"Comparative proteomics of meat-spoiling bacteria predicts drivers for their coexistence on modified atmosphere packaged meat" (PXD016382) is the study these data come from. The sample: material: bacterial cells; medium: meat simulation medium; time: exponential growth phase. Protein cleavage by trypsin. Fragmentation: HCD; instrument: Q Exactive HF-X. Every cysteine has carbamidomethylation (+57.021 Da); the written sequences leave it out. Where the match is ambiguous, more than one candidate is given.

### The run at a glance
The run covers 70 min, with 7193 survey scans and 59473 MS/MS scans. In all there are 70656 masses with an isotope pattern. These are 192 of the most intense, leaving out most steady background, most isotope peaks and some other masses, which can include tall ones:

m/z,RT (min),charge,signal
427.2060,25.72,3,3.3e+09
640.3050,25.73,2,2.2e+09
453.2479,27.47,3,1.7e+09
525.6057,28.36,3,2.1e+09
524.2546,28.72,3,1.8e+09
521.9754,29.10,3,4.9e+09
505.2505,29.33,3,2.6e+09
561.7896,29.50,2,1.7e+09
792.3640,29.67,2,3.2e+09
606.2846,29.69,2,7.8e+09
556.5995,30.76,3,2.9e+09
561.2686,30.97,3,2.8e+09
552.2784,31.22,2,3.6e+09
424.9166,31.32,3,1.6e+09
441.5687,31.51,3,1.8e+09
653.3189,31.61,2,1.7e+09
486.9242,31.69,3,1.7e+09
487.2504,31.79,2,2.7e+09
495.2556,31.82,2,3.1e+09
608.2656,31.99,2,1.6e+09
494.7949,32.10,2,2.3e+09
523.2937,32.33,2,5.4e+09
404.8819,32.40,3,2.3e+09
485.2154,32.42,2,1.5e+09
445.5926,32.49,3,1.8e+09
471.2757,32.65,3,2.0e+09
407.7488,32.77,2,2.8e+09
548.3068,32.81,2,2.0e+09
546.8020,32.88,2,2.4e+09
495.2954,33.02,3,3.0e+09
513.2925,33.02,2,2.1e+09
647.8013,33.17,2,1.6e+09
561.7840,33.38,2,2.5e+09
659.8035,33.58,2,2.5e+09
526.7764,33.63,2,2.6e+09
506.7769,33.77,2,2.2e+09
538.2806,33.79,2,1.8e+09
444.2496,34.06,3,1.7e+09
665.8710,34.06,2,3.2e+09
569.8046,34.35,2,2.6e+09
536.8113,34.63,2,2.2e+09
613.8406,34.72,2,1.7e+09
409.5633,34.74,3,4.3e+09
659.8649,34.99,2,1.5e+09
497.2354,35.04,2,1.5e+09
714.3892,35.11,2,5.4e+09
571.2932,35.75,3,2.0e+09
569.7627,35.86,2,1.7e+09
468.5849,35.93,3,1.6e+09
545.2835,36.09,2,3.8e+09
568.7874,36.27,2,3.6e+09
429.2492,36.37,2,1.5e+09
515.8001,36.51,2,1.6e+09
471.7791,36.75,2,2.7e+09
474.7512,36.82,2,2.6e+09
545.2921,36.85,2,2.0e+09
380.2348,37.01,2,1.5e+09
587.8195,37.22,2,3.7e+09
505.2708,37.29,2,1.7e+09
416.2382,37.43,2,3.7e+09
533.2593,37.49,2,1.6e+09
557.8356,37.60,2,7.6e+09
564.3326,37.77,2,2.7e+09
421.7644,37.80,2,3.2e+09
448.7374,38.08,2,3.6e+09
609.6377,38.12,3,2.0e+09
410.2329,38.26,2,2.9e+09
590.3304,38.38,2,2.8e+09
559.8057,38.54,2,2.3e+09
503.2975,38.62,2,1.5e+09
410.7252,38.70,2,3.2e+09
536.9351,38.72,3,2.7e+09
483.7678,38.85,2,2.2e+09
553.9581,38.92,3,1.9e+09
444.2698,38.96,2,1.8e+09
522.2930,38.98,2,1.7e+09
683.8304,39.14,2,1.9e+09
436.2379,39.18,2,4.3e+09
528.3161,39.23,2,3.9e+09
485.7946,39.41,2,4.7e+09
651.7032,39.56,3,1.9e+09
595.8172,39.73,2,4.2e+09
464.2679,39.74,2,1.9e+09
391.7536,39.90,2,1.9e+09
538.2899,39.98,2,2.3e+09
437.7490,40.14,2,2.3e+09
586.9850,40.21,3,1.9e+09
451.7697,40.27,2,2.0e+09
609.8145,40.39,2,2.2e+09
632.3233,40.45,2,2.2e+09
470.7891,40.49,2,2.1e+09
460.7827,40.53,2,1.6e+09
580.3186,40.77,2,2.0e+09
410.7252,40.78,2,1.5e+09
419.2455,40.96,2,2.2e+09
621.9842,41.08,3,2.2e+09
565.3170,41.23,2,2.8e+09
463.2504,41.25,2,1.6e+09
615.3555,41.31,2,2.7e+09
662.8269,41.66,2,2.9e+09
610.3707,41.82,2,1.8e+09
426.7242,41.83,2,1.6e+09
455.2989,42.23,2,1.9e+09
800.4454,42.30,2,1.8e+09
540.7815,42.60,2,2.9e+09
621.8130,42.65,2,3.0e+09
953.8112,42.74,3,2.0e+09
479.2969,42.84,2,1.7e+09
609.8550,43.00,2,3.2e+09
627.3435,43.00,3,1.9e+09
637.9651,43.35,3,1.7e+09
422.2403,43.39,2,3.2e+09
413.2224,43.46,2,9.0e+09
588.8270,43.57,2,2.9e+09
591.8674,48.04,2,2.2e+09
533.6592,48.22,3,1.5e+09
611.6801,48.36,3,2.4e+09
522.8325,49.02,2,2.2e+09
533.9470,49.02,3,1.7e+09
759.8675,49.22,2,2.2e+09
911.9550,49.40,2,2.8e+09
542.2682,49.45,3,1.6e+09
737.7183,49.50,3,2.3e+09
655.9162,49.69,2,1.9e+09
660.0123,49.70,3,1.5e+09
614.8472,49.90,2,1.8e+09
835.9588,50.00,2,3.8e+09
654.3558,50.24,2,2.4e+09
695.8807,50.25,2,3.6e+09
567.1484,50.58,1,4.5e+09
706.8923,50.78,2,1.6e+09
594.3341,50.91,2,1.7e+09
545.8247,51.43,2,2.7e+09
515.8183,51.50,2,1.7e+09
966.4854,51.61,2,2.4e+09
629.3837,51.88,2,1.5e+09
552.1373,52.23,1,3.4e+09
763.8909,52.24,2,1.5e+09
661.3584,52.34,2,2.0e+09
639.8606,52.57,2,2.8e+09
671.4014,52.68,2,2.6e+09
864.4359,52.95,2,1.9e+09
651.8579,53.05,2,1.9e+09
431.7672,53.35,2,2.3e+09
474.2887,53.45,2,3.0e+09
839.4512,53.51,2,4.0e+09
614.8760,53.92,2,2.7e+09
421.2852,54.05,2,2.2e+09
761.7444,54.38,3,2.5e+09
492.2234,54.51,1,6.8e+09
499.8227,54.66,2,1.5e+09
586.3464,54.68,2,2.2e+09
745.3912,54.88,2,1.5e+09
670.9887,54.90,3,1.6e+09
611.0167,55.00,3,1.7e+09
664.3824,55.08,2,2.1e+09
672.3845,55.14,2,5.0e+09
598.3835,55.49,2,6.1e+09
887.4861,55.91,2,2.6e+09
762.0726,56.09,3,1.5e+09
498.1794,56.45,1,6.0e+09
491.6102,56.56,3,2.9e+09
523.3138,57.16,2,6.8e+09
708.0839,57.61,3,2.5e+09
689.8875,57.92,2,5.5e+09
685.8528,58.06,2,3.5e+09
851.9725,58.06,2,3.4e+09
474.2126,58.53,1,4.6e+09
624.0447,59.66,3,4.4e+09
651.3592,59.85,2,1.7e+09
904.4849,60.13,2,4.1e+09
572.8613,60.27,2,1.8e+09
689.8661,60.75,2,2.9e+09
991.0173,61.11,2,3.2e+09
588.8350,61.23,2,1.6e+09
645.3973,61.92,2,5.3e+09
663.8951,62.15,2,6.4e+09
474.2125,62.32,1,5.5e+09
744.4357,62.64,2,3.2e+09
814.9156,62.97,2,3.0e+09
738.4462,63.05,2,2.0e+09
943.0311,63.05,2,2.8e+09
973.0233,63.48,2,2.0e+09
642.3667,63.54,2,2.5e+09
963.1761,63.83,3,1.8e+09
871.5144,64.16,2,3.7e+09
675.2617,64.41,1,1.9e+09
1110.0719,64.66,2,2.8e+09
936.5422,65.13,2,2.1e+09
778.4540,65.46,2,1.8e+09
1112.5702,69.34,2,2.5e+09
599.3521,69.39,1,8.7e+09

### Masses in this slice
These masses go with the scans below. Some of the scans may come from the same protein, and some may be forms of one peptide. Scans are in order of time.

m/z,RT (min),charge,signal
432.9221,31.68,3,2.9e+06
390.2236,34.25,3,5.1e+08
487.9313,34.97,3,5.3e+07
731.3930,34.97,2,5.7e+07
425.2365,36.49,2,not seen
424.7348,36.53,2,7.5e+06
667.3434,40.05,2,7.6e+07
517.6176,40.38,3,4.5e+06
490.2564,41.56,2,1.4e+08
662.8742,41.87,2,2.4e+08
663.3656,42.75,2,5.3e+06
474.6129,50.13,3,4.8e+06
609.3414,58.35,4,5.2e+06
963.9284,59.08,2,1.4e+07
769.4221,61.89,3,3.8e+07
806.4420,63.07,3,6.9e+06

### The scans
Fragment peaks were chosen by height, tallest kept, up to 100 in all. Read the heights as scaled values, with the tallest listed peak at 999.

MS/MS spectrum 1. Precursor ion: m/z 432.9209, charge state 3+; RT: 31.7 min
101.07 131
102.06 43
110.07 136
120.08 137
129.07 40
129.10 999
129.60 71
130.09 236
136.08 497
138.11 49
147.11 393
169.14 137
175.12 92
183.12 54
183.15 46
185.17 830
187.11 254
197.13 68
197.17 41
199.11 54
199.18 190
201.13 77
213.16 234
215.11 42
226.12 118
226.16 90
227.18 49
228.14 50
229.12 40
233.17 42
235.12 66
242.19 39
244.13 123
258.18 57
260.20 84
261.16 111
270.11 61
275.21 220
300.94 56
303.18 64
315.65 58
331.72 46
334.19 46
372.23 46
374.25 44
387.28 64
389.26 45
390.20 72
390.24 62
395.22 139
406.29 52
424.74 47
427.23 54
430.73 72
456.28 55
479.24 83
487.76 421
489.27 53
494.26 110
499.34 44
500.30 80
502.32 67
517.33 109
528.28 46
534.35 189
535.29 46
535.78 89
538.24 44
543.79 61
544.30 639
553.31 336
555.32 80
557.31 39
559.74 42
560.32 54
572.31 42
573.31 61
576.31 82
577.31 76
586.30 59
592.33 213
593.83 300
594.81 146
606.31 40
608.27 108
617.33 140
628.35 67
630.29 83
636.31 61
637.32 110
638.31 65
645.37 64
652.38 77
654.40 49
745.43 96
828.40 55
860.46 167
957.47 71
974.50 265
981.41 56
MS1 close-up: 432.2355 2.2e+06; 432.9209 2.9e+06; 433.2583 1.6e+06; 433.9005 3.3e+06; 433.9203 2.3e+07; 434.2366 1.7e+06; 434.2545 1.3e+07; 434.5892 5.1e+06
Candidate: KLFQQVYDKK
Confidence: secure
Source protein: Ribonucleoside-diphosphate reductase (nrdE, A0AAW8RBX0)
Assignments: 129.10 (y1-H2O); 136.08 (Imm-Y); 147.11 (y1); 553.31 (y4); 187.11 (y3-NH3(2+)); 130.09 (y1-NH3); 275.21 (y2); 120.08 (Imm-F); 101.07 (Imm-Q); 517.33 (b4); 576.31 (y9-NH3(2+)); 500.30 (b4-NH3); 652.38 (y5); 129.60 (y2-NH3(2+)); 628.35 (b5-NH3); 645.37 (b5); 390.24 (y3); 138.11 (y2(2+)); 535.29 (y4-H2O); 528.28 (y8(2+)); 372.23 (b3-NH3); 389.26 (b3); 242.19 (b2)
Probably co-isolated: IVINDKDQNLK, charge 3, m/z 433.92; its peaks: 213.16 (b2); 260.20 (y2); 374.25 (y3); 555.32 (b5); 617.33 (y5); 745.43 (y6); 860.46 (y7); 974.50 (y8)

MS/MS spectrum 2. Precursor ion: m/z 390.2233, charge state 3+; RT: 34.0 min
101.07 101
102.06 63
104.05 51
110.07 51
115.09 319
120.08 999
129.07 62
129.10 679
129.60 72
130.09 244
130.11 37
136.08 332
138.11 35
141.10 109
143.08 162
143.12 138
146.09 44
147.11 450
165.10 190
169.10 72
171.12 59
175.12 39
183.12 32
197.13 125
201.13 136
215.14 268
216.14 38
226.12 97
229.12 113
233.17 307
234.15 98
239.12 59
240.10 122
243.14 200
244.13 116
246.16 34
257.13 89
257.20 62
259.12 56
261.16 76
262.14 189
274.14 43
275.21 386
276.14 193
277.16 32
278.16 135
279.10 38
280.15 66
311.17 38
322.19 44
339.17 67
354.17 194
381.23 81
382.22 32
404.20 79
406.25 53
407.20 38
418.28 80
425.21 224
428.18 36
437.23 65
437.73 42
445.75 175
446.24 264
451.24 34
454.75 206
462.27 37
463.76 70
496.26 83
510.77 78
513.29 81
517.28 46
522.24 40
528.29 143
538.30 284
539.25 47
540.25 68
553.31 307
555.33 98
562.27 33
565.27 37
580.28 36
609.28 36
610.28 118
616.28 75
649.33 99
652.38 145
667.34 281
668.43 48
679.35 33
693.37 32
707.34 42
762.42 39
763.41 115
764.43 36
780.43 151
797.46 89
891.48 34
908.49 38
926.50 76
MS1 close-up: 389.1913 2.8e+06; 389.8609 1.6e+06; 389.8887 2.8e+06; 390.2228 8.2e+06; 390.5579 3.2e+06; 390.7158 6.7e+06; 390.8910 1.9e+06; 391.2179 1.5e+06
Compared with scan 1, this peptide measures about 128.09 Da lighter. The peaks in common include scan 1's y1, y2, y2(2+), y4, y5 and y8(2+). Shifted by that mass: that scan's b3 to 261.16 (b2 here), b5 to 517.28 (b4 here).
Candidate: LFQQVYDKK
Confidence: secure
Source protein: Ribonucleoside-diphosphate reductase (nrdE, A0AAW8RBX0)
Assignments: 120.08 (Imm-F); 129.10 (y1-H2O); 147.11 (y1); 275.21 (y2); 136.08 (Imm-Y); 553.31 (y4); 233.17 (a2); 446.24 (y7-NH3(2+)); 130.09 (y1-NH3); 454.75 (y7(2+)); 445.75 (y7-H2O(2+)); 780.43 (y6); 652.38 (y5); 528.29 (y8(2+)); 763.41 (y6-NH3); 101.07 (Imm-Q); 404.20 (internal FQQ); 261.16 (b2); 129.60 (y2-NH3(2+)); 257.20 (y2-H2O); 517.28 (b4); 762.42 (y6-H2O); 908.49 (y7); 407.20 (internal YDK); 130.11 (y1-H2O isotope); 138.11 (y2(2+)); 891.48 (y7-NH3); 277.16 (y4(2+))

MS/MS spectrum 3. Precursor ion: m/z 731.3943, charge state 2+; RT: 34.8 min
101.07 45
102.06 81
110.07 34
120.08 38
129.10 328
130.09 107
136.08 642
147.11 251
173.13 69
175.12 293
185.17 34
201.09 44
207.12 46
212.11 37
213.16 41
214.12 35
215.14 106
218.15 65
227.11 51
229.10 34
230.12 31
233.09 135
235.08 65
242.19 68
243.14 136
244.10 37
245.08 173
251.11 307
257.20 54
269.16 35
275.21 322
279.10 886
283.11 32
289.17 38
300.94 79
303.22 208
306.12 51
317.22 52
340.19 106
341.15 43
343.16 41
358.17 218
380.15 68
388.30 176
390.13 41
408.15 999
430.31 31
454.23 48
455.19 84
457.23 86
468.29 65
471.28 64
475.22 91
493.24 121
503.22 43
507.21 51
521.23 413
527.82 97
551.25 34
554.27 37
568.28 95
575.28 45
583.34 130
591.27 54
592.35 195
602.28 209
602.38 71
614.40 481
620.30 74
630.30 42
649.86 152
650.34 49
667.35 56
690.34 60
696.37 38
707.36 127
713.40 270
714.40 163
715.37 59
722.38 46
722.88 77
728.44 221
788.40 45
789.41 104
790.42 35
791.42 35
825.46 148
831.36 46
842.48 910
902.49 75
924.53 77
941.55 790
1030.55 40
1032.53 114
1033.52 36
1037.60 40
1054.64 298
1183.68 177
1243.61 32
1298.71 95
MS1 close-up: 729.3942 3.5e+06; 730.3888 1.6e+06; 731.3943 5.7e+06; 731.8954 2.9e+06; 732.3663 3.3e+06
Candidate: YDELVNNPEIKK
Confidence: secure
Source protein: Ribonucleoside-diphosphate reductase (nrdE, A0AAW8RBX0)
Assignments: 408.15 (b3); 842.48 (y7); 279.10 (b2); 941.55 (y8); 136.08 (Imm-Y); 614.40 (y5); 521.23 (b4); 129.10 (y1-H2O); 275.21 (y2); 251.11 (a2); 1054.64 (y9); 147.11 (y1); 728.44 (y6); 358.17 (internal DEL); 592.35 (y10(2+)); 1183.68 (y10); 388.30 (y3); 245.08 (internal DE); 649.86 (y11(2+)); 825.46 (y7-NH3); 243.14 (internal EL); 583.34 (y10-H2O(2+)); 493.24 (a4); 130.09 (y1-NH3); 215.14 (internal EL-CO); 340.19 (internal PEI); 527.82 (y9(2+)); 1298.71 (y11); 457.23 (internal DELV); 102.06 (Imm-E); 722.88 (prec-NH3(2+)); 924.53 (y8-NH3); 620.30 (b5); 242.19 (internal IK); 380.15 (a3); 468.29 (internal PEIK); 471.28 (y8(2+)); 257.20 (y2-H2O); 227.11 (internal PE); 454.23 (internal NPEI); 831.36 (b7-NH3); 341.15 (internal NPE); 503.22 (b4-H2O); 213.16 (internal LV); 390.13 (b3-H2O); 212.11 (internal NP); 214.12 (internal VN); 229.10 (internal NN); 185.17 (internal LV-CO)
Probably co-isolated: M[Oxidation]SAQQIVVADEEK, charge 2, m/z 732.36; its peaks: 235.08 (b2); 306.12 (b3); 591.27 (y5); 690.34 (y6); 789.41 (y7); 902.49 (y8)

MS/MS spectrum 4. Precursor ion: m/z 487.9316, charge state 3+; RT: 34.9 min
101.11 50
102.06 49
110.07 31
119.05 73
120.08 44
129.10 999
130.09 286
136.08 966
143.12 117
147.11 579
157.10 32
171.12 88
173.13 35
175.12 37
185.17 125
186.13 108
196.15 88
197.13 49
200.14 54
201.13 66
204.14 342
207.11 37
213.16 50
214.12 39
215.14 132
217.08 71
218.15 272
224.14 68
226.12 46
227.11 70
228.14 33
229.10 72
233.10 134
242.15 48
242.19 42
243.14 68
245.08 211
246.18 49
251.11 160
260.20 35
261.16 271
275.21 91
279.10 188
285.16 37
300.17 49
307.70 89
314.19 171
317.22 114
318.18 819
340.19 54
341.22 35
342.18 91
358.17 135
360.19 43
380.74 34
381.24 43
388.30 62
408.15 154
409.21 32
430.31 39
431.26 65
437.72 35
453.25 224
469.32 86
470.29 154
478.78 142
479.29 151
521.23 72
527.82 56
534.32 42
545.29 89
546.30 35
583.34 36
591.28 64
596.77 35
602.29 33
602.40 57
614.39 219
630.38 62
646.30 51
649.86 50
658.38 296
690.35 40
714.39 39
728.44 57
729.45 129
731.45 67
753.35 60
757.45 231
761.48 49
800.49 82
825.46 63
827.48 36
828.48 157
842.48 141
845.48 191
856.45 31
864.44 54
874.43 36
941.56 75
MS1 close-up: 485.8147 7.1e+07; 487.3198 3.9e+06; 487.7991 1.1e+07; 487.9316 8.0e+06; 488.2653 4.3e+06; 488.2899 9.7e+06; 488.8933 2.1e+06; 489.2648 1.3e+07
Same neutral mass as scan 3, in a different charge state and at about the same time. Shared peaks include that scan's y2, y3, y5, y6, y7, y8, y9(2+) and y11(2+).
Candidate: YDELVNNPEIKK
Confidence: secure
Source protein: Ribonucleoside-diphosphate reductase (nrdE, A0AAW8RBX0)
Assignments: 129.10 (y1-H2O); 136.08 (Imm-Y); 147.11 (y1); 130.09 (y1-NH3); 614.39 (y5); 279.10 (b2); 251.11 (a2); 408.15 (b3); 842.48 (y7); 358.17 (internal DEL); 275.21 (y2); 307.70 (y5(2+)); 941.56 (y8); 521.23 (b4); 825.46 (y7-NH3); 388.30 (y3); 728.44 (y6); 527.82 (y9(2+)); 340.19 (internal PEI); 101.11 (Imm-K); 649.86 (y11(2+)); 102.06 (Imm-E); 583.34 (y10-H2O(2+)); 602.29 (b5-H2O)

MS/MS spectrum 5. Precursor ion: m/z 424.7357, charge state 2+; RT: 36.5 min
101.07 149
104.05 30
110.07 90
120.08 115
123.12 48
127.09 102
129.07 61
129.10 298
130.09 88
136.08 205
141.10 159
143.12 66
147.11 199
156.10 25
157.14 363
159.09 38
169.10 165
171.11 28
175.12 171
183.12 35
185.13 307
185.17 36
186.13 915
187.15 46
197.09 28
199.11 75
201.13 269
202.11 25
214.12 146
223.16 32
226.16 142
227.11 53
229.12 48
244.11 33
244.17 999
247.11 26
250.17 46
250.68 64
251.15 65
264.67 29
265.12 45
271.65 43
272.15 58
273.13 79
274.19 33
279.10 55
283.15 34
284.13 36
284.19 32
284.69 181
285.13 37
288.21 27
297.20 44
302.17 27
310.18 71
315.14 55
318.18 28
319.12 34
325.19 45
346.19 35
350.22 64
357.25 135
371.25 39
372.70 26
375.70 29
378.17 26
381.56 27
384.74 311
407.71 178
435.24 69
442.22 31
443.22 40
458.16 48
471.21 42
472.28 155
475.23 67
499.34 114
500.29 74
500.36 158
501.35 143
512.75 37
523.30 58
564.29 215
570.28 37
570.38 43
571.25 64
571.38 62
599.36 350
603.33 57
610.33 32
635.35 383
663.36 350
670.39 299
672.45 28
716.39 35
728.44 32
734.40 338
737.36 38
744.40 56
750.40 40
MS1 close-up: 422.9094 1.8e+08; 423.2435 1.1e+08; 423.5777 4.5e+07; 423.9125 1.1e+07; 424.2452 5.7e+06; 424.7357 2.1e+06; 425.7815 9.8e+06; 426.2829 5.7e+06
Candidate: NVYDIPK
Confidence: secure
Source protein: Ribonucleoside-diphosphate reductase (nrdE, A0AAW8RBX0)
Assignments: 244.17 (y2); 186.13 (a2); 635.35 (y5); 129.10 (y1-H2O); 136.08 (Imm-Y); 147.11 (y1); 472.28 (y4); 214.12 (b2); 226.16 (y2-H2O); 357.25 (y3); 130.09 (y1-NH3); 318.18 (y5(2+)); 197.09 (b2-NH3); 378.17 (internal VYD)
Probably co-isolated: IAVEM[Oxidation]LR, charge 2, m/z 424.24; its peaks: 175.12 (y1); 185.13 (b2); 288.21 (y2); 435.24 (y3); 564.29 (y4); 663.36 (y5); 734.40 (y6)

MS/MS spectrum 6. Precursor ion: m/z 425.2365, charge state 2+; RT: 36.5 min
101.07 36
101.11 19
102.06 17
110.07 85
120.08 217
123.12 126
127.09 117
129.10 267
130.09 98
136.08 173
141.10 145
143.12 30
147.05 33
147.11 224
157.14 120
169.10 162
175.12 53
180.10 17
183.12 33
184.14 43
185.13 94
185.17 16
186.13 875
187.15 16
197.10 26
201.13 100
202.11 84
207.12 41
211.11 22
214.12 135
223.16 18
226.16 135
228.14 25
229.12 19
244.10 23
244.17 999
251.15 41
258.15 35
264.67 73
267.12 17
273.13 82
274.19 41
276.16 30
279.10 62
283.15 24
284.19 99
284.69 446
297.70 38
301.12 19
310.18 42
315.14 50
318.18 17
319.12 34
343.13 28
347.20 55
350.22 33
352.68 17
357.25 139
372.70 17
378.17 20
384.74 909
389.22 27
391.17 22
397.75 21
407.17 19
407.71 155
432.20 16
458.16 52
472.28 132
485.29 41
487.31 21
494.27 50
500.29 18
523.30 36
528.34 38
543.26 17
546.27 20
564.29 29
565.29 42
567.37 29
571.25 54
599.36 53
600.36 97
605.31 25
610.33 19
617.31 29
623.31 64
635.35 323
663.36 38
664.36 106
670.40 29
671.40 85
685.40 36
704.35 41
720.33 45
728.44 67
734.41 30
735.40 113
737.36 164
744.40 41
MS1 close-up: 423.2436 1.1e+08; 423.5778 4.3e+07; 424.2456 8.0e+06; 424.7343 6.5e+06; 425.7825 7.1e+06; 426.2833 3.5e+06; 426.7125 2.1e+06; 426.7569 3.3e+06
Candidate: NVYDIPK at M+1
Confidence: secure
Source protein: Ribonucleoside-diphosphate reductase (nrdE, A0AAW8RBX0)
Assignments: 244.17 (y2); 186.13 (a2); 635.35 (y5); 129.10 (y1-H2O); 147.11 (y1); 136.08 (Imm-Y); 357.25 (y3); 214.12 (b2); 226.16 (y2-H2O); 472.28 (y4); 130.09 (y1-NH3); 197.10 (b2-NH3); 605.31 (b5); 378.17 (internal VYD); 101.11 (Imm-K); 318.18 (y5(2+))

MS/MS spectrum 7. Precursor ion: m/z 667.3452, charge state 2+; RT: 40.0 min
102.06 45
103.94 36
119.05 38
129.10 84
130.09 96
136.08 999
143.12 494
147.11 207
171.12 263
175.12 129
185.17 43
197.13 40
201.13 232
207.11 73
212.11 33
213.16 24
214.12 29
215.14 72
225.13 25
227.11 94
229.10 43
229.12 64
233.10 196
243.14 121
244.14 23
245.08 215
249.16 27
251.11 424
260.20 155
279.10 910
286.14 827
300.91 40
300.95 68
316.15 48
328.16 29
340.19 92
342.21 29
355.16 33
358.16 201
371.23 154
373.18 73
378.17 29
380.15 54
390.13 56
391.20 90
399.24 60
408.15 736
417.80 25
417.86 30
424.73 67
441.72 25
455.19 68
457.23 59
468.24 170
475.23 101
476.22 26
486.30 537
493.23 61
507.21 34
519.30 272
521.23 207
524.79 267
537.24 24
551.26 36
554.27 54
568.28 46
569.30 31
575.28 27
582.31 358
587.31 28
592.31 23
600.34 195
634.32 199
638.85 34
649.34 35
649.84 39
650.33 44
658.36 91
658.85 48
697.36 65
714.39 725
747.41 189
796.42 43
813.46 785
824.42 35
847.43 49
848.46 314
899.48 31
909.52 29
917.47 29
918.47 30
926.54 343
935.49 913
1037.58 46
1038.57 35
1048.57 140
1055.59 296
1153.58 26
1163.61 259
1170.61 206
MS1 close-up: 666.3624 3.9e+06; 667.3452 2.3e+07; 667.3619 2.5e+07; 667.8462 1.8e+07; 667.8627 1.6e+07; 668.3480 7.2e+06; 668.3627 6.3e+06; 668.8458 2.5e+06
Compared with scan 4, the neutral mass is about 128.10 Da lighter. The peaks in common include that scan's b2, b3, b4 and y1. Shifted by that mass: scan 4's y3 to 260.20 (y2 here), y5 to 486.30 (y4 here), y6 to 600.34 (y5 here), y7 to 714.39 (y6 here), y8 to 813.46 (y7 here).
Candidate: YDELVNNPEIK
Confidence: secure
Source protein: Ribonucleoside-diphosphate reductase (nrdE, A0AAW8RBX0)
Assignments: 136.08 (Imm-Y); 279.10 (b2); 813.46 (y7); 408.15 (b3); 714.39 (y6); 486.30 (y4); 251.11 (a2); 926.54 (y8); 1055.59 (y9); 519.30 (y9-H2O(2+)); 245.08 (internal DE); 521.23 (b4); 147.11 (y1); 1170.61 (y10); 358.16 (internal DEL); 600.34 (y5); 260.20 (y2); 371.23 (y3-H2O); 243.14 (internal EL); 130.09 (y1-NH3); 227.11 (internal PE); 340.19 (internal PEI); 129.10 (y1-H2O); 215.14 (internal EL-CO); 455.19 (internal NNPE); 697.36 (y6-NH3); 493.23 (a4); 457.23 (internal DELV); 390.13 (b3-H2O); 380.15 (a3); 1037.58 (y9-H2O); 102.06 (Imm-E); 229.10 (internal NN); 185.17 (internal LV-CO); 796.42 (y7-NH3); 1038.57 (y9-NH3); 212.11 (internal NP); 909.52 (y8-NH3); 328.16 (internal VNN); 342.21 (internal ELV); 214.12 (internal VN); 1153.58 (y10-NH3); 225.13 (internal EL-H2O); 213.16 (internal LV)
Probably co-isolated: GIDISTLDKSER, charge 2, m/z 667.36; its peaks: 171.12 (b2); 175.12 (y1); 286.14 (b3); 391.20 (y3); 587.31 (b6); 634.32 (y5); 747.41 (y6); 848.46 (y7); 935.49 (y8); 1048.57 (y9); 1163.61 (y10)

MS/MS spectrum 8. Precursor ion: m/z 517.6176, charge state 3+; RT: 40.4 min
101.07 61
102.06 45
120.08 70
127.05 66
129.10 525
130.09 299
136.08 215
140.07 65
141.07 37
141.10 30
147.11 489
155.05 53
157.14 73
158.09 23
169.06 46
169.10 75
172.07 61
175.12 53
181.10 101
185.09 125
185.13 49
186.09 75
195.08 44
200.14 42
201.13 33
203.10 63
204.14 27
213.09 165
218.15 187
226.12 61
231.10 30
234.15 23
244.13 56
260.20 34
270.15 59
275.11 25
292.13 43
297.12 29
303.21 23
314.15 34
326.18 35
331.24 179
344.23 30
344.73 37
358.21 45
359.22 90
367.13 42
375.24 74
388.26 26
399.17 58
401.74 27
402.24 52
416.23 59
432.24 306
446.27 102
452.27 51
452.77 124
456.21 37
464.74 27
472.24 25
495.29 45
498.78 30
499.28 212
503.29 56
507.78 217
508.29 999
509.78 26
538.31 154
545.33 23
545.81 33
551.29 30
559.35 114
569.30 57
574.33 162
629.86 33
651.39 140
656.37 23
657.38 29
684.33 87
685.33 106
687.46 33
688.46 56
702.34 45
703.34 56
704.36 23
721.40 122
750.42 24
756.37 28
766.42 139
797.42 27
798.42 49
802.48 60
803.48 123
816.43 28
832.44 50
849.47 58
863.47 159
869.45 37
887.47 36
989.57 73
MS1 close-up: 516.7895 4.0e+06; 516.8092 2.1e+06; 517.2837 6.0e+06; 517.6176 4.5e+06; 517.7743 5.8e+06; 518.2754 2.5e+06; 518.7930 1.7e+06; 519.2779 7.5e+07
Candidate: YQPATPSFLNAGRK at M+1
Confidence: uncertain
Source protein: Ribonucleoside-diphosphate reductase (nrdE, A0AAW8RBX0), if the peptide is right
Assignments: 129.10 (y1-H2O); 147.11 (y1); 130.09 (y1-NH3); 136.08 (Imm-Y); 989.57 (y9); 120.08 (Imm-F); 101.07 (Imm-Q); 495.29 (y9(2+)); 292.13 (b2); 629.86 (y12(2+)); 545.81 (y10(2+)); 275.11 (b2-NH3); 545.33 (y5)

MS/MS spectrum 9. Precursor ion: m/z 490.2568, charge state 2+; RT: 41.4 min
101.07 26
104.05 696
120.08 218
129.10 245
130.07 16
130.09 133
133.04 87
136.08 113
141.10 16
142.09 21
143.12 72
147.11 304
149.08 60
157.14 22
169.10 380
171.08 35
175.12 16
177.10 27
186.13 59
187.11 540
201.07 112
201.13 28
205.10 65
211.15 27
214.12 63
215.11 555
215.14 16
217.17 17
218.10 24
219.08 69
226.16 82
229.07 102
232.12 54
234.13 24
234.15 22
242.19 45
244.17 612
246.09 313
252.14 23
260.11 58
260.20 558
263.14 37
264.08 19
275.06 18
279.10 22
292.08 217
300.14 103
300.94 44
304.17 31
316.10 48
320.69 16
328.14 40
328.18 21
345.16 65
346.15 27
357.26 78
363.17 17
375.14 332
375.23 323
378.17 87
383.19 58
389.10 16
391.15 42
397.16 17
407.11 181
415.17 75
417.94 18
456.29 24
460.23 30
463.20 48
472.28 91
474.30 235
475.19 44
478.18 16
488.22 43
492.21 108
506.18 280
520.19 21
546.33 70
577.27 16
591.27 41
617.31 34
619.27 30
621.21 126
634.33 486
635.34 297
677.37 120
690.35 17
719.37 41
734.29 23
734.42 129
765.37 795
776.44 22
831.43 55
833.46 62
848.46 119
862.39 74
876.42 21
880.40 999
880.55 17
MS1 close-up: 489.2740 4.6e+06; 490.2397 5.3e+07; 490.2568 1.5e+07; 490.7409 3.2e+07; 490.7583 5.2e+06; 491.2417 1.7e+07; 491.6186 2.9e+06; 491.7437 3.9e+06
Compared with scan 5, this peptide measures about 131.04 Da heavier. The peaks in common include scan 5's y1, y2, y3, y4 and y5. Moved by the same mass: scan 5's b2 to 345.16 (b3 here).
Candidate: MNVYDIPK
Confidence: secure
Source protein: Ribonucleoside-diphosphate reductase (nrdE, A0AAW8RBX0)
Assignments: 104.05 (Imm-M); 244.17 (y2); 246.09 (b2); 147.11 (y1); 635.34 (y5); 129.10 (y1-H2O); 130.09 (y1-NH3); 734.42 (y6); 848.46 (y7); 136.08 (Imm-Y); 492.21 (internal NVYD); 229.07 (b2-NH3); 472.28 (y4); 378.17 (internal VYD); 226.16 (y2-H2O); 357.26 (y3); 345.16 (b3); 831.43 (y7-NH3); 328.14 (b3-NH3); 218.10 (a2)
Probably co-isolated: VDMCVDLK, charge 2, m/z 490.24; its peaks: 215.11 (b2); 260.20 (y2); 346.15 (b3); 375.23 (y3); 474.30 (y4); 506.18 (b4); 634.33 (y5); 765.37 (y6); 880.40 (y7)

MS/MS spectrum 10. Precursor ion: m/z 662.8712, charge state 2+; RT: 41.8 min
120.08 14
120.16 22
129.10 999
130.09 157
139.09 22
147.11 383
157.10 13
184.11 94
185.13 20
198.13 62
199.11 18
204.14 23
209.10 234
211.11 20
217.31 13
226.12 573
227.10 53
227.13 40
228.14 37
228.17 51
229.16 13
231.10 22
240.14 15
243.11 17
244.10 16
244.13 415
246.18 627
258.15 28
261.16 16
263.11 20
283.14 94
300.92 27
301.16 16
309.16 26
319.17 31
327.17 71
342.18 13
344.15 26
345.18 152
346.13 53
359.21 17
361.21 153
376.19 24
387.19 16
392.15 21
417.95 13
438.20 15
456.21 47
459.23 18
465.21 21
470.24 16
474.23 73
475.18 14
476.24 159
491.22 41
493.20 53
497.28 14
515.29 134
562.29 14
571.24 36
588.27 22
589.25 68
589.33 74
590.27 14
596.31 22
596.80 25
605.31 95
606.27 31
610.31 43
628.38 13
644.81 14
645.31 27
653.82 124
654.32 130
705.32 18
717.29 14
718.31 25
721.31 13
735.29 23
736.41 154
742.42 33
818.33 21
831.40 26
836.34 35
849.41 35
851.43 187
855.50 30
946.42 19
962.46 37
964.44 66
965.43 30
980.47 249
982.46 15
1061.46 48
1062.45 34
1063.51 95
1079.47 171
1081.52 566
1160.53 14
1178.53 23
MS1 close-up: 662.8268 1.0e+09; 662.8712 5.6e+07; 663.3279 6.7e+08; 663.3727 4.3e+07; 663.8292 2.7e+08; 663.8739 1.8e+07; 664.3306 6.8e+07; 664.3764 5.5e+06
Candidate: LNNQLNIPVDGK
Confidence: probable
Source protein: Ribonucleoside-diphosphate reductase (nrdE, A0AAW8RBX0)
Assignments: 129.10 (y1-H2O); 147.11 (y1); 130.09 (y1-NH3); 515.29 (y5); 228.14 (b2); 742.42 (y7); 319.17 (y3); 855.50 (y8); 204.14 (y2); 211.11 (b2-NH3); 470.24 (b4); 301.16 (y3-H2O); 497.28 (y5-H2O); 628.38 (y6); 342.18 (b3)
Probably co-isolated: DKTEDFIDDVK, charge 2, m/z 662.83; its peaks: 244.13 (b2); 246.18 (y2); 345.18 (b3); 361.21 (y3); 474.23 (b4); 476.24 (y4); 589.25 (b5); 589.33 (y5); 849.41 (b7); 851.43 (y7); 964.44 (b8); 980.47 (y8); 1079.47 (b9); 1081.52 (y9)

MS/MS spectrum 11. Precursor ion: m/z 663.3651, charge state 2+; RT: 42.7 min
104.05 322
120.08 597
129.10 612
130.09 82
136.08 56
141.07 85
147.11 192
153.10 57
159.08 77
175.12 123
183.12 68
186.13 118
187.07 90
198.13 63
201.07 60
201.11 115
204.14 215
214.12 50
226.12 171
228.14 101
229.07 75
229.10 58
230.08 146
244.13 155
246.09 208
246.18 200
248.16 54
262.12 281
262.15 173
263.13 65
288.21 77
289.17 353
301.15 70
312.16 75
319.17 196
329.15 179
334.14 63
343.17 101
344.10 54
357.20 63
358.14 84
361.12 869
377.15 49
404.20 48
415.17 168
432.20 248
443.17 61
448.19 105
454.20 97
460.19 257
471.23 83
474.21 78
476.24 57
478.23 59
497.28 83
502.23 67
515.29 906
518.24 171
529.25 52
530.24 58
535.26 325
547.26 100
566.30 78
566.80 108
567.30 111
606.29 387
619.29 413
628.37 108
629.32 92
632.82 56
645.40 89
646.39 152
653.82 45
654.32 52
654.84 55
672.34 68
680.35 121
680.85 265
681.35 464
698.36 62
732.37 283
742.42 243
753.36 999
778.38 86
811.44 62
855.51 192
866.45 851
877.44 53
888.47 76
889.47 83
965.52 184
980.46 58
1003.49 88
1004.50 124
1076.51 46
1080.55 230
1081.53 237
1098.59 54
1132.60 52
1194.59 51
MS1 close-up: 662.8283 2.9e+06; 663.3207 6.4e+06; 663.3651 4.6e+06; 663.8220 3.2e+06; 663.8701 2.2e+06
Against scan 10, this peptide measures about 0.99 Da heavier. The peaks in common include that scan's b2, y1, y2, y3, y5, y7 and y8. Moved by the same mass: scan 10's b3 to 343.17, b4 to 471.23.
Candidate: LNN[Deamidated]QLNIPVDGK
Confidence: probable
Competing matches: LN[Deamidated]NQLNIPVDGK - outside chance
These differ only in where the modification sits.
Source protein: Ribonucleoside-diphosphate reductase (nrdE, A0AAW8RBX0)
Assignments under the best match: 515.29 (y5); 129.10 (y1-H2O); 742.42 (y7); 204.14 (y2); 319.17 (y3); 147.11 (y1); 855.51 (y8); 680.35 (b6-H2O); 186.13 (y2-H2O); 228.14 (b2); 343.17 (b3); 454.20 (b4-NH3); 358.14 (internal NN[Deamidated]Q); 497.28 (y5-H2O); 471.23 (b4); 130.09 (y1-NH3); 566.30 (b5-H2O); 312.16 (internal PVD); 301.15 (y3-H2O); 698.36 (b6); 811.44 (b7); 1098.59 (y10)

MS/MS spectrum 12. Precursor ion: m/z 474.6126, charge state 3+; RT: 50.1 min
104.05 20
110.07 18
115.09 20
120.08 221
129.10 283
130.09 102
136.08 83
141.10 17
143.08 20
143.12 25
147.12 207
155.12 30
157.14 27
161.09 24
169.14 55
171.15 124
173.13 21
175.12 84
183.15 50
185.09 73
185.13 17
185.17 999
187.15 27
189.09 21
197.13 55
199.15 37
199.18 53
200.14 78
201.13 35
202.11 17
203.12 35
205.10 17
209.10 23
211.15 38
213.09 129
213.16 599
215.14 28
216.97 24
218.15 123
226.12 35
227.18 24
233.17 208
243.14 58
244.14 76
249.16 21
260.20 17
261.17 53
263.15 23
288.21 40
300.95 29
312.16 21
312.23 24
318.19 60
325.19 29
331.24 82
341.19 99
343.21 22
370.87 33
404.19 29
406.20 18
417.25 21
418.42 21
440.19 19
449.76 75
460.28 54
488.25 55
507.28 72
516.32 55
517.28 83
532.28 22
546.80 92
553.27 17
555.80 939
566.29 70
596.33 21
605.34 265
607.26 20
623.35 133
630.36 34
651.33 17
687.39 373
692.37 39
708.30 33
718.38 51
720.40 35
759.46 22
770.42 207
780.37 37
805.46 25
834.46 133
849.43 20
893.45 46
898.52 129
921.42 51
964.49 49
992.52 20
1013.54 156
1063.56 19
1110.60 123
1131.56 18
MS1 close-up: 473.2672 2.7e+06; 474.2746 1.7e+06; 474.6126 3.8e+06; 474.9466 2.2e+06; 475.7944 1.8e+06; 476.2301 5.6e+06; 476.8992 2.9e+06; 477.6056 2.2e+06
Candidate: LVVPDKFYELAK
Confidence: secure
Source protein: Ribonucleoside-diphosphate reductase (nrdE, A0AAW8RBX0)
Assignments: 185.17 (a2); 555.80 (y9(2+)); 213.16 (b2); 129.10 (y1-H2O); 605.34 (y10(2+)); 120.08 (Imm-F); 147.12 (y1); 770.42 (y6); 1013.54 (y8); 623.35 (y5); 213.09 (internal PD); 898.52 (y7); 171.15 (internal VV-CO); 1110.60 (y9); 218.15 (y2); 130.09 (y1-NH3); 341.19 (internal PDK); 546.80 (y9-H2O(2+)); 136.08 (Imm-Y); 331.24 (y3); 200.14 (y2-H2O); 449.76 (y7(2+)); 185.09 (internal PD-CO); 507.28 (y8(2+)); 243.14 (internal EL); 169.14 (internal VP-CO); 488.25 (internal PDKF); 197.13 (internal VP); 460.28 (y4); 199.15 (internal VV); 780.37 (internal PDKFYE); 201.13 (y2-NH3); 370.87 (y9(3+)); 215.14 (internal EL-CO); 157.14 (internal LA-CO); 312.23 (b3); 312.16 (internal VPD); 596.33 (y10-H2O(2+)); 440.19 (internal FYE); 406.20 (internal YEL); 185.13 (internal LA); 553.27 (internal FYEL)

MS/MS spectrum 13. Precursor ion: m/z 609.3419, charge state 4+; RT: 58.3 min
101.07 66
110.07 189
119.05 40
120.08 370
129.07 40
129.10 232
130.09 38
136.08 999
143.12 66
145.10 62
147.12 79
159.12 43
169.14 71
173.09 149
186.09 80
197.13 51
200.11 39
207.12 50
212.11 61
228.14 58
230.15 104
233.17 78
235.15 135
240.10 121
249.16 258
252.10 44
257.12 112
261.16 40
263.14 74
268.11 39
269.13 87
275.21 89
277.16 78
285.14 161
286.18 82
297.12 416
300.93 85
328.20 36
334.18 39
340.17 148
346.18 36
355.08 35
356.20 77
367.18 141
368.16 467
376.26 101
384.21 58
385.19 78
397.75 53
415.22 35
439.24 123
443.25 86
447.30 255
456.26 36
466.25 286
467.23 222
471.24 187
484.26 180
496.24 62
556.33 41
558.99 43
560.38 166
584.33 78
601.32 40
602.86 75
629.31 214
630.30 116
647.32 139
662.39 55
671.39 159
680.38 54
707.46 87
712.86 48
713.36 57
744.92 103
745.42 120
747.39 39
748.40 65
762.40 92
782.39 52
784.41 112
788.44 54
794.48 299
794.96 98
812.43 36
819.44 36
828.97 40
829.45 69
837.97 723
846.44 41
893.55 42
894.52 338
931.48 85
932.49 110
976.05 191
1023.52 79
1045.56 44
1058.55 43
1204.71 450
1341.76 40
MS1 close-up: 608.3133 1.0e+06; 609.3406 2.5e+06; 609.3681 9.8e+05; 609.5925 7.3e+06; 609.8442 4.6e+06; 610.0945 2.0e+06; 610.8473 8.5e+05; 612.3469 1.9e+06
Candidate: QGAGAVYLSVFHPDVVSFLATKK
Confidence: secure
Source protein: Ribonucleoside-diphosphate reductase (nrdE, A0AAW8RBX0)
Assignments: 136.08 (Imm-Y); 837.97 (y15(2+)); 368.16 (b5-NH3); 1204.71 (y11); 297.12 (b4-NH3); 120.08 (Imm-F); 894.52 (y16(2+)); 794.48 (y7); 466.25 (b6-H2O); 249.16 (internal YL-CO); 447.30 (y4); 129.10 (y1-H2O); 467.23 (b6-NH3); 629.31 (b7-H2O); 976.05 (y17(2+)); 110.07 (Imm-H); 471.24 (internal SVFH); 484.26 (b6); 560.38 (y5); 285.14 (internal FH); 671.39 (y12(2+)); 173.09 (internal AT); 367.18 (b5-H2O); 647.32 (b7); 235.15 (internal VY-CO); 240.10 (b3-NH3); 745.42 (y13(2+) isotope); 630.30 (b7-NH3); 257.12 (b3); 230.15 (internal TK); 744.92 (y13(2+)); 376.26 (y3); 762.40 (b15-H2O(2+)); 275.21 (y2); 707.46 (y6); 286.18 (internal VVS); 186.09 (b2); 147.12 (y1); 233.17 (internal FL-CO); 385.19 (b5); 277.16 (internal YL); 602.86 (y11(2+)); 263.14 (internal VY); 829.45 (y15-NH3(2+)); 101.07 (a1); 145.10 (internal AT-CO); 384.21 (internal VFH); 228.14 (internal GAV); 713.36 (b14-H2O(2+) isotope); 662.39 (y12-H2O(2+)); 397.75 (y7(2+)); 712.86 (b14-H2O(2+)); 558.99 (y15(3+)); 893.55 (y8); 1341.76 (y12); 828.97 (y15-H2O(2+)); 261.16 (internal FL); 129.07 (internal GA); 200.11 (internal AGA); 334.18 (internal AVY); 130.09 (y1-NH3); 456.26 (a6); 812.43 (b16-NH3(2+))

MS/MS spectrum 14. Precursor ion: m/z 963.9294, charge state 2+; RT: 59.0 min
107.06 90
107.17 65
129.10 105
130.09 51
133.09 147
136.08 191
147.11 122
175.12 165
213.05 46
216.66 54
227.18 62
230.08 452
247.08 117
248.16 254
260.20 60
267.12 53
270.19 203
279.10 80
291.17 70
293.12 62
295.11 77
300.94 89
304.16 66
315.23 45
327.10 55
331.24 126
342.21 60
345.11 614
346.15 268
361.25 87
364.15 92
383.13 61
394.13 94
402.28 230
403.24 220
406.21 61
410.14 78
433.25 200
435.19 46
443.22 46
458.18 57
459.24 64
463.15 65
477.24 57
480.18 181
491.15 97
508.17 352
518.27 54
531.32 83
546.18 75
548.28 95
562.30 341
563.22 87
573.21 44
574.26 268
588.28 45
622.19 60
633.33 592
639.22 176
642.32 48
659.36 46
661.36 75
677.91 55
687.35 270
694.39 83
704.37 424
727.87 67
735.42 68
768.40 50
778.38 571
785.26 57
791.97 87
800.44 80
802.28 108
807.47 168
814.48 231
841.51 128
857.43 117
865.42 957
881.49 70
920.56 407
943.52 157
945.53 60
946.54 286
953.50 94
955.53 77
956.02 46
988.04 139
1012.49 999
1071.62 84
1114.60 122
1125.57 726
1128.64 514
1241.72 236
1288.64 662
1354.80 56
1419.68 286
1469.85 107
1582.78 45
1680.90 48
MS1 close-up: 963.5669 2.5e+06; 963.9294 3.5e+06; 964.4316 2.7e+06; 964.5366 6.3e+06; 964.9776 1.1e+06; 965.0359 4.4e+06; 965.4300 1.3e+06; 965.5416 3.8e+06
Candidate: NDDYMYLFSPYDVER
Confidence: secure
Source protein: Ribonucleoside-diphosphate reductase (nrdE, A0AAW8RBX0)
Assignments: 1012.49 (y8); 865.42 (y7); 1125.57 (y9); 1288.64 (y10); 345.11 (b3); 778.38 (y6); 230.08 (b2); 508.17 (b4); 1419.68 (y11); 403.24 (y3); 136.08 (Imm-Y); 480.18 (a4); 639.22 (b5); 175.12 (y1); 802.28 (b6); 491.15 (b4-NH3); 394.13 (internal DDY); 279.10 (internal DY); 410.14 (internal DYM); 295.11 (internal YM); 304.16 (y2); 622.19 (b5-NH3); 785.26 (b6-NH3); 458.18 (internal YMY); 327.10 (b3-H2O); 518.27 (y4); 267.12 (internal YM-CO); 213.05 (b2-NH3); 573.21 (internal DYMY)
Probably co-isolated: MDVIDLIGKEPENLITK, charge 2, m/z 964.54; its peaks: 147.11 (y1); 247.08 (b2); 248.16 (y2); 346.15 (b3); 361.25 (y3); 459.24 (b4); 574.26 (b5); 687.35 (b6); 814.48 (y7); 943.52 (y8); 1071.62 (y9); 1114.60 (b10); 1128.64 (y10); 1241.72 (y11); 1354.80 (y12); 1680.90 (b15)

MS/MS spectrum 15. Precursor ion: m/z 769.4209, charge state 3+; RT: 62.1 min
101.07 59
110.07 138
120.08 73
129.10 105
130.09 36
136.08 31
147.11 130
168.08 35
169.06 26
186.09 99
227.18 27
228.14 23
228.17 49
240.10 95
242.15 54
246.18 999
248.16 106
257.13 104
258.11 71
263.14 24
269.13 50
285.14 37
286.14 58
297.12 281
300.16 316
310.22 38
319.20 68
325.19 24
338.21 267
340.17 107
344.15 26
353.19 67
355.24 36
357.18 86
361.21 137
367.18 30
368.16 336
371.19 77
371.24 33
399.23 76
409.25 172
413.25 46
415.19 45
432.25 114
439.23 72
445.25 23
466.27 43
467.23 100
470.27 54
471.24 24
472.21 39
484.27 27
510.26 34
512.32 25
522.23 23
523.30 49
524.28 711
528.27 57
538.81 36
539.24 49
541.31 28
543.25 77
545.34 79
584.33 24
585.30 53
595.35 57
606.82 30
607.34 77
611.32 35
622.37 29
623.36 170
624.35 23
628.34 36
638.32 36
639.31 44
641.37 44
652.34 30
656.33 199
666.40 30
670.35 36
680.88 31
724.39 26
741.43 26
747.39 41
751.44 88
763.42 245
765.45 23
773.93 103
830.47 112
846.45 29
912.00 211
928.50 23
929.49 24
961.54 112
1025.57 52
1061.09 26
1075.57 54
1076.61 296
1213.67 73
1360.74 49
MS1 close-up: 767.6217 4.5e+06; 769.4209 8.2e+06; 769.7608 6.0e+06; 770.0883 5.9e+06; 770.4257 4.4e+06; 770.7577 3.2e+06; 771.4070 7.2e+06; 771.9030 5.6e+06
Compared with scan 13, this peptide measures about 128.10 Da lighter. Recurring here: that scan's b2, b3 and y1. Shifted by that mass, divided by the ion's charge: scan 13's y3 to 248.16 (y2 here), y4 to 319.20 (y3 here), y8 to 765.45 (y7 here), y11 to 1076.61 (y10 here), y11(2+) to 538.81 (y10(2+) here).
Candidate: QGAGAVYLSVFHPDVVSFLATK
Confidence: secure
Source protein: Ribonucleoside-diphosphate reductase (nrdE, A0AAW8RBX0)
Assignments: 368.16 (b5-NH3); 1076.61 (y10); 297.12 (b4-NH3); 763.42 (prec-H2O(3+)); 912.00 (y16(2+)); 110.07 (Imm-H); 147.11 (y1); 830.47 (y15(2+)); 961.54 (y17(2+)); 248.16 (y2); 129.10 (y1-H2O); 257.13 (b3); 773.93 (y14(2+)); 467.23 (b6-NH3); 186.09 (b2); 240.10 (b3-NH3); 607.34 (y11(2+)); 1213.67 (y11); 120.08 (Imm-F); 319.20 (y3); 101.07 (a1); 1075.57 (b11-H2O); 1025.57 (y19(2+)); 1360.74 (y12); 130.09 (y1-NH3); 538.81 (y10(2+)); 168.08 (b2-H2O); 680.88 (y12(2+)); 136.08 (Imm-Y); 367.18 (b5-H2O); 666.40 (y6); 606.82 (b12-H2O(2+)); 169.06 (b2-NH3); 1061.09 (y20(2+)); 325.19 (y6-NH3(2+)); 471.24 (internal SVFH); 929.49 (b10-NH3); 765.45 (y7); 228.14 (internal GAV); 928.50 (b10-H2O)

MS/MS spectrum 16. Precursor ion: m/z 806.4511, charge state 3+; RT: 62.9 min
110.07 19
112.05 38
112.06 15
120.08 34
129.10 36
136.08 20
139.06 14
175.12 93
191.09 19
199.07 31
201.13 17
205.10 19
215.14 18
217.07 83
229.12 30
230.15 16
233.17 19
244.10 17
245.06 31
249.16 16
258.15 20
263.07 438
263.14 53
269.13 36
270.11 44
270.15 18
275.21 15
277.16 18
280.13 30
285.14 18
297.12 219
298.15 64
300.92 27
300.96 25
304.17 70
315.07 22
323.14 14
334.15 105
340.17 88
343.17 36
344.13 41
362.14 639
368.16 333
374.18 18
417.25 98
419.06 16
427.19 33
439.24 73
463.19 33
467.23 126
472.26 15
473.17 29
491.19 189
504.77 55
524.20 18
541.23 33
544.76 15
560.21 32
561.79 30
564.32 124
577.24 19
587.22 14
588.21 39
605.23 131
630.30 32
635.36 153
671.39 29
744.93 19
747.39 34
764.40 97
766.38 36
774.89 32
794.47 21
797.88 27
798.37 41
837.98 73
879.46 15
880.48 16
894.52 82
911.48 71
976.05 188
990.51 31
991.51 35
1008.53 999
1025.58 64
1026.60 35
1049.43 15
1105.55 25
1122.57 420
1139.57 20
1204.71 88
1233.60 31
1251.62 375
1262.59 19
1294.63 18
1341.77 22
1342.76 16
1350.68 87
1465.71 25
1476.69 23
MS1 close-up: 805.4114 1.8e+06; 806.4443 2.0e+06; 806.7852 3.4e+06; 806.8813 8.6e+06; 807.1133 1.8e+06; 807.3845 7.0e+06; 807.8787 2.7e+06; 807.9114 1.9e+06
Against scan 13, this peptide measures about 17.01 Da lighter. The peaks in common include scan 13's y2, y11, y12, y12(2+), y13(2+), y15(2+), y16(2+) and y17(2+).
Candidate: [Gln->pyro-Glu]-QGAGAVYLSVFHPDVVSFLATKK
Confidence: probable
Source protein: Ribonucleoside-diphosphate reductase (nrdE, A0AAW8RBX0)
Assignments: 368.16 (b5); 297.12 (b4); 976.05 (y17(2+)); 467.23 (b6); 1204.71 (y11); 340.17 (a5); 894.52 (y16(2+)); 837.98 (y15(2+)); 439.24 (a6); 911.48 (b10-H2O); 1025.58 (y18(2+)); 269.13 (a4); 129.10 (y1-H2O); 120.08 (Imm-F); 630.30 (b7); 671.39 (y12(2+)); 1341.77 (y12); 136.08 (Imm-Y); 744.93 (y13(2+)); 110.07 (Imm-H); 275.21 (y2)
Probably co-isolated: M[Oxidation]DVENPFEAFLER, charge 2, m/z 806.88; its peaks: 175.12 (y1); 263.07 (b2); 304.17 (y2); 362.14 (b3); 417.25 (y3); 491.19 (b4); 564.32 (y4); 605.23 (b5); 635.36 (y5); 764.40 (y6); 1008.53 (y8); 1049.43 (b9); 1122.57 (y9); 1251.62 (y10); 1350.68 (y11); 1465.71 (y12)

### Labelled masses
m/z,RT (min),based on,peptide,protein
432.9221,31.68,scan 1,KLFQQVYDKK,nrdE
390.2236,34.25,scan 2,LFQQVYDKK,nrdE
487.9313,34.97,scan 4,YDELVNNPEIKK,nrdE
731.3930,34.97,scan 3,YDELVNNPEIKK,nrdE
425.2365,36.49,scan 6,NVYDIPK at M+1,nrdE
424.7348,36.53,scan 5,NVYDIPK,nrdE
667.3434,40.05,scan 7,YDELVNNPEIK,nrdE
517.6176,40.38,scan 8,YQPATPSFLNAGRK at M+1 (uncertain),"nrdE, if the peptide is right"
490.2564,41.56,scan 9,MNVYDIPK,nrdE
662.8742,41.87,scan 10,LNNQLNIPVDGK,nrdE
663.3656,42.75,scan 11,LNN[Deamidated]QLNIPVDGK (site uncertain),nrdE
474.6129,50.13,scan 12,LVVPDKFYELAK,nrdE
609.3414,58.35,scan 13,QGAGAVYLSVFHPDVVSFLATKK,nrdE
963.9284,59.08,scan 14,NDDYMYLFSPYDVER,nrdE
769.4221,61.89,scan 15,QGAGAVYLSVFHPDVVSFLATK,nrdE
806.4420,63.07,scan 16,[Gln->pyro-Glu]-QGAGAVYLSVFHPDVVSFLATKK,nrdE

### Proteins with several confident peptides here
- Scans 1, 2, 3, 4, 5, 6, 7, 9, 10, 11, 12, 13, 14, 15 and 16: 11 peptides of Ribonucleoside-diphosphate reductase (nrdE, A0AAW8RBX0). These scans cover residues 1-8, 18-29, 85-94, 250-272, 288-314 and 329-340 of its 723 residues. Scan 8 may belong here too.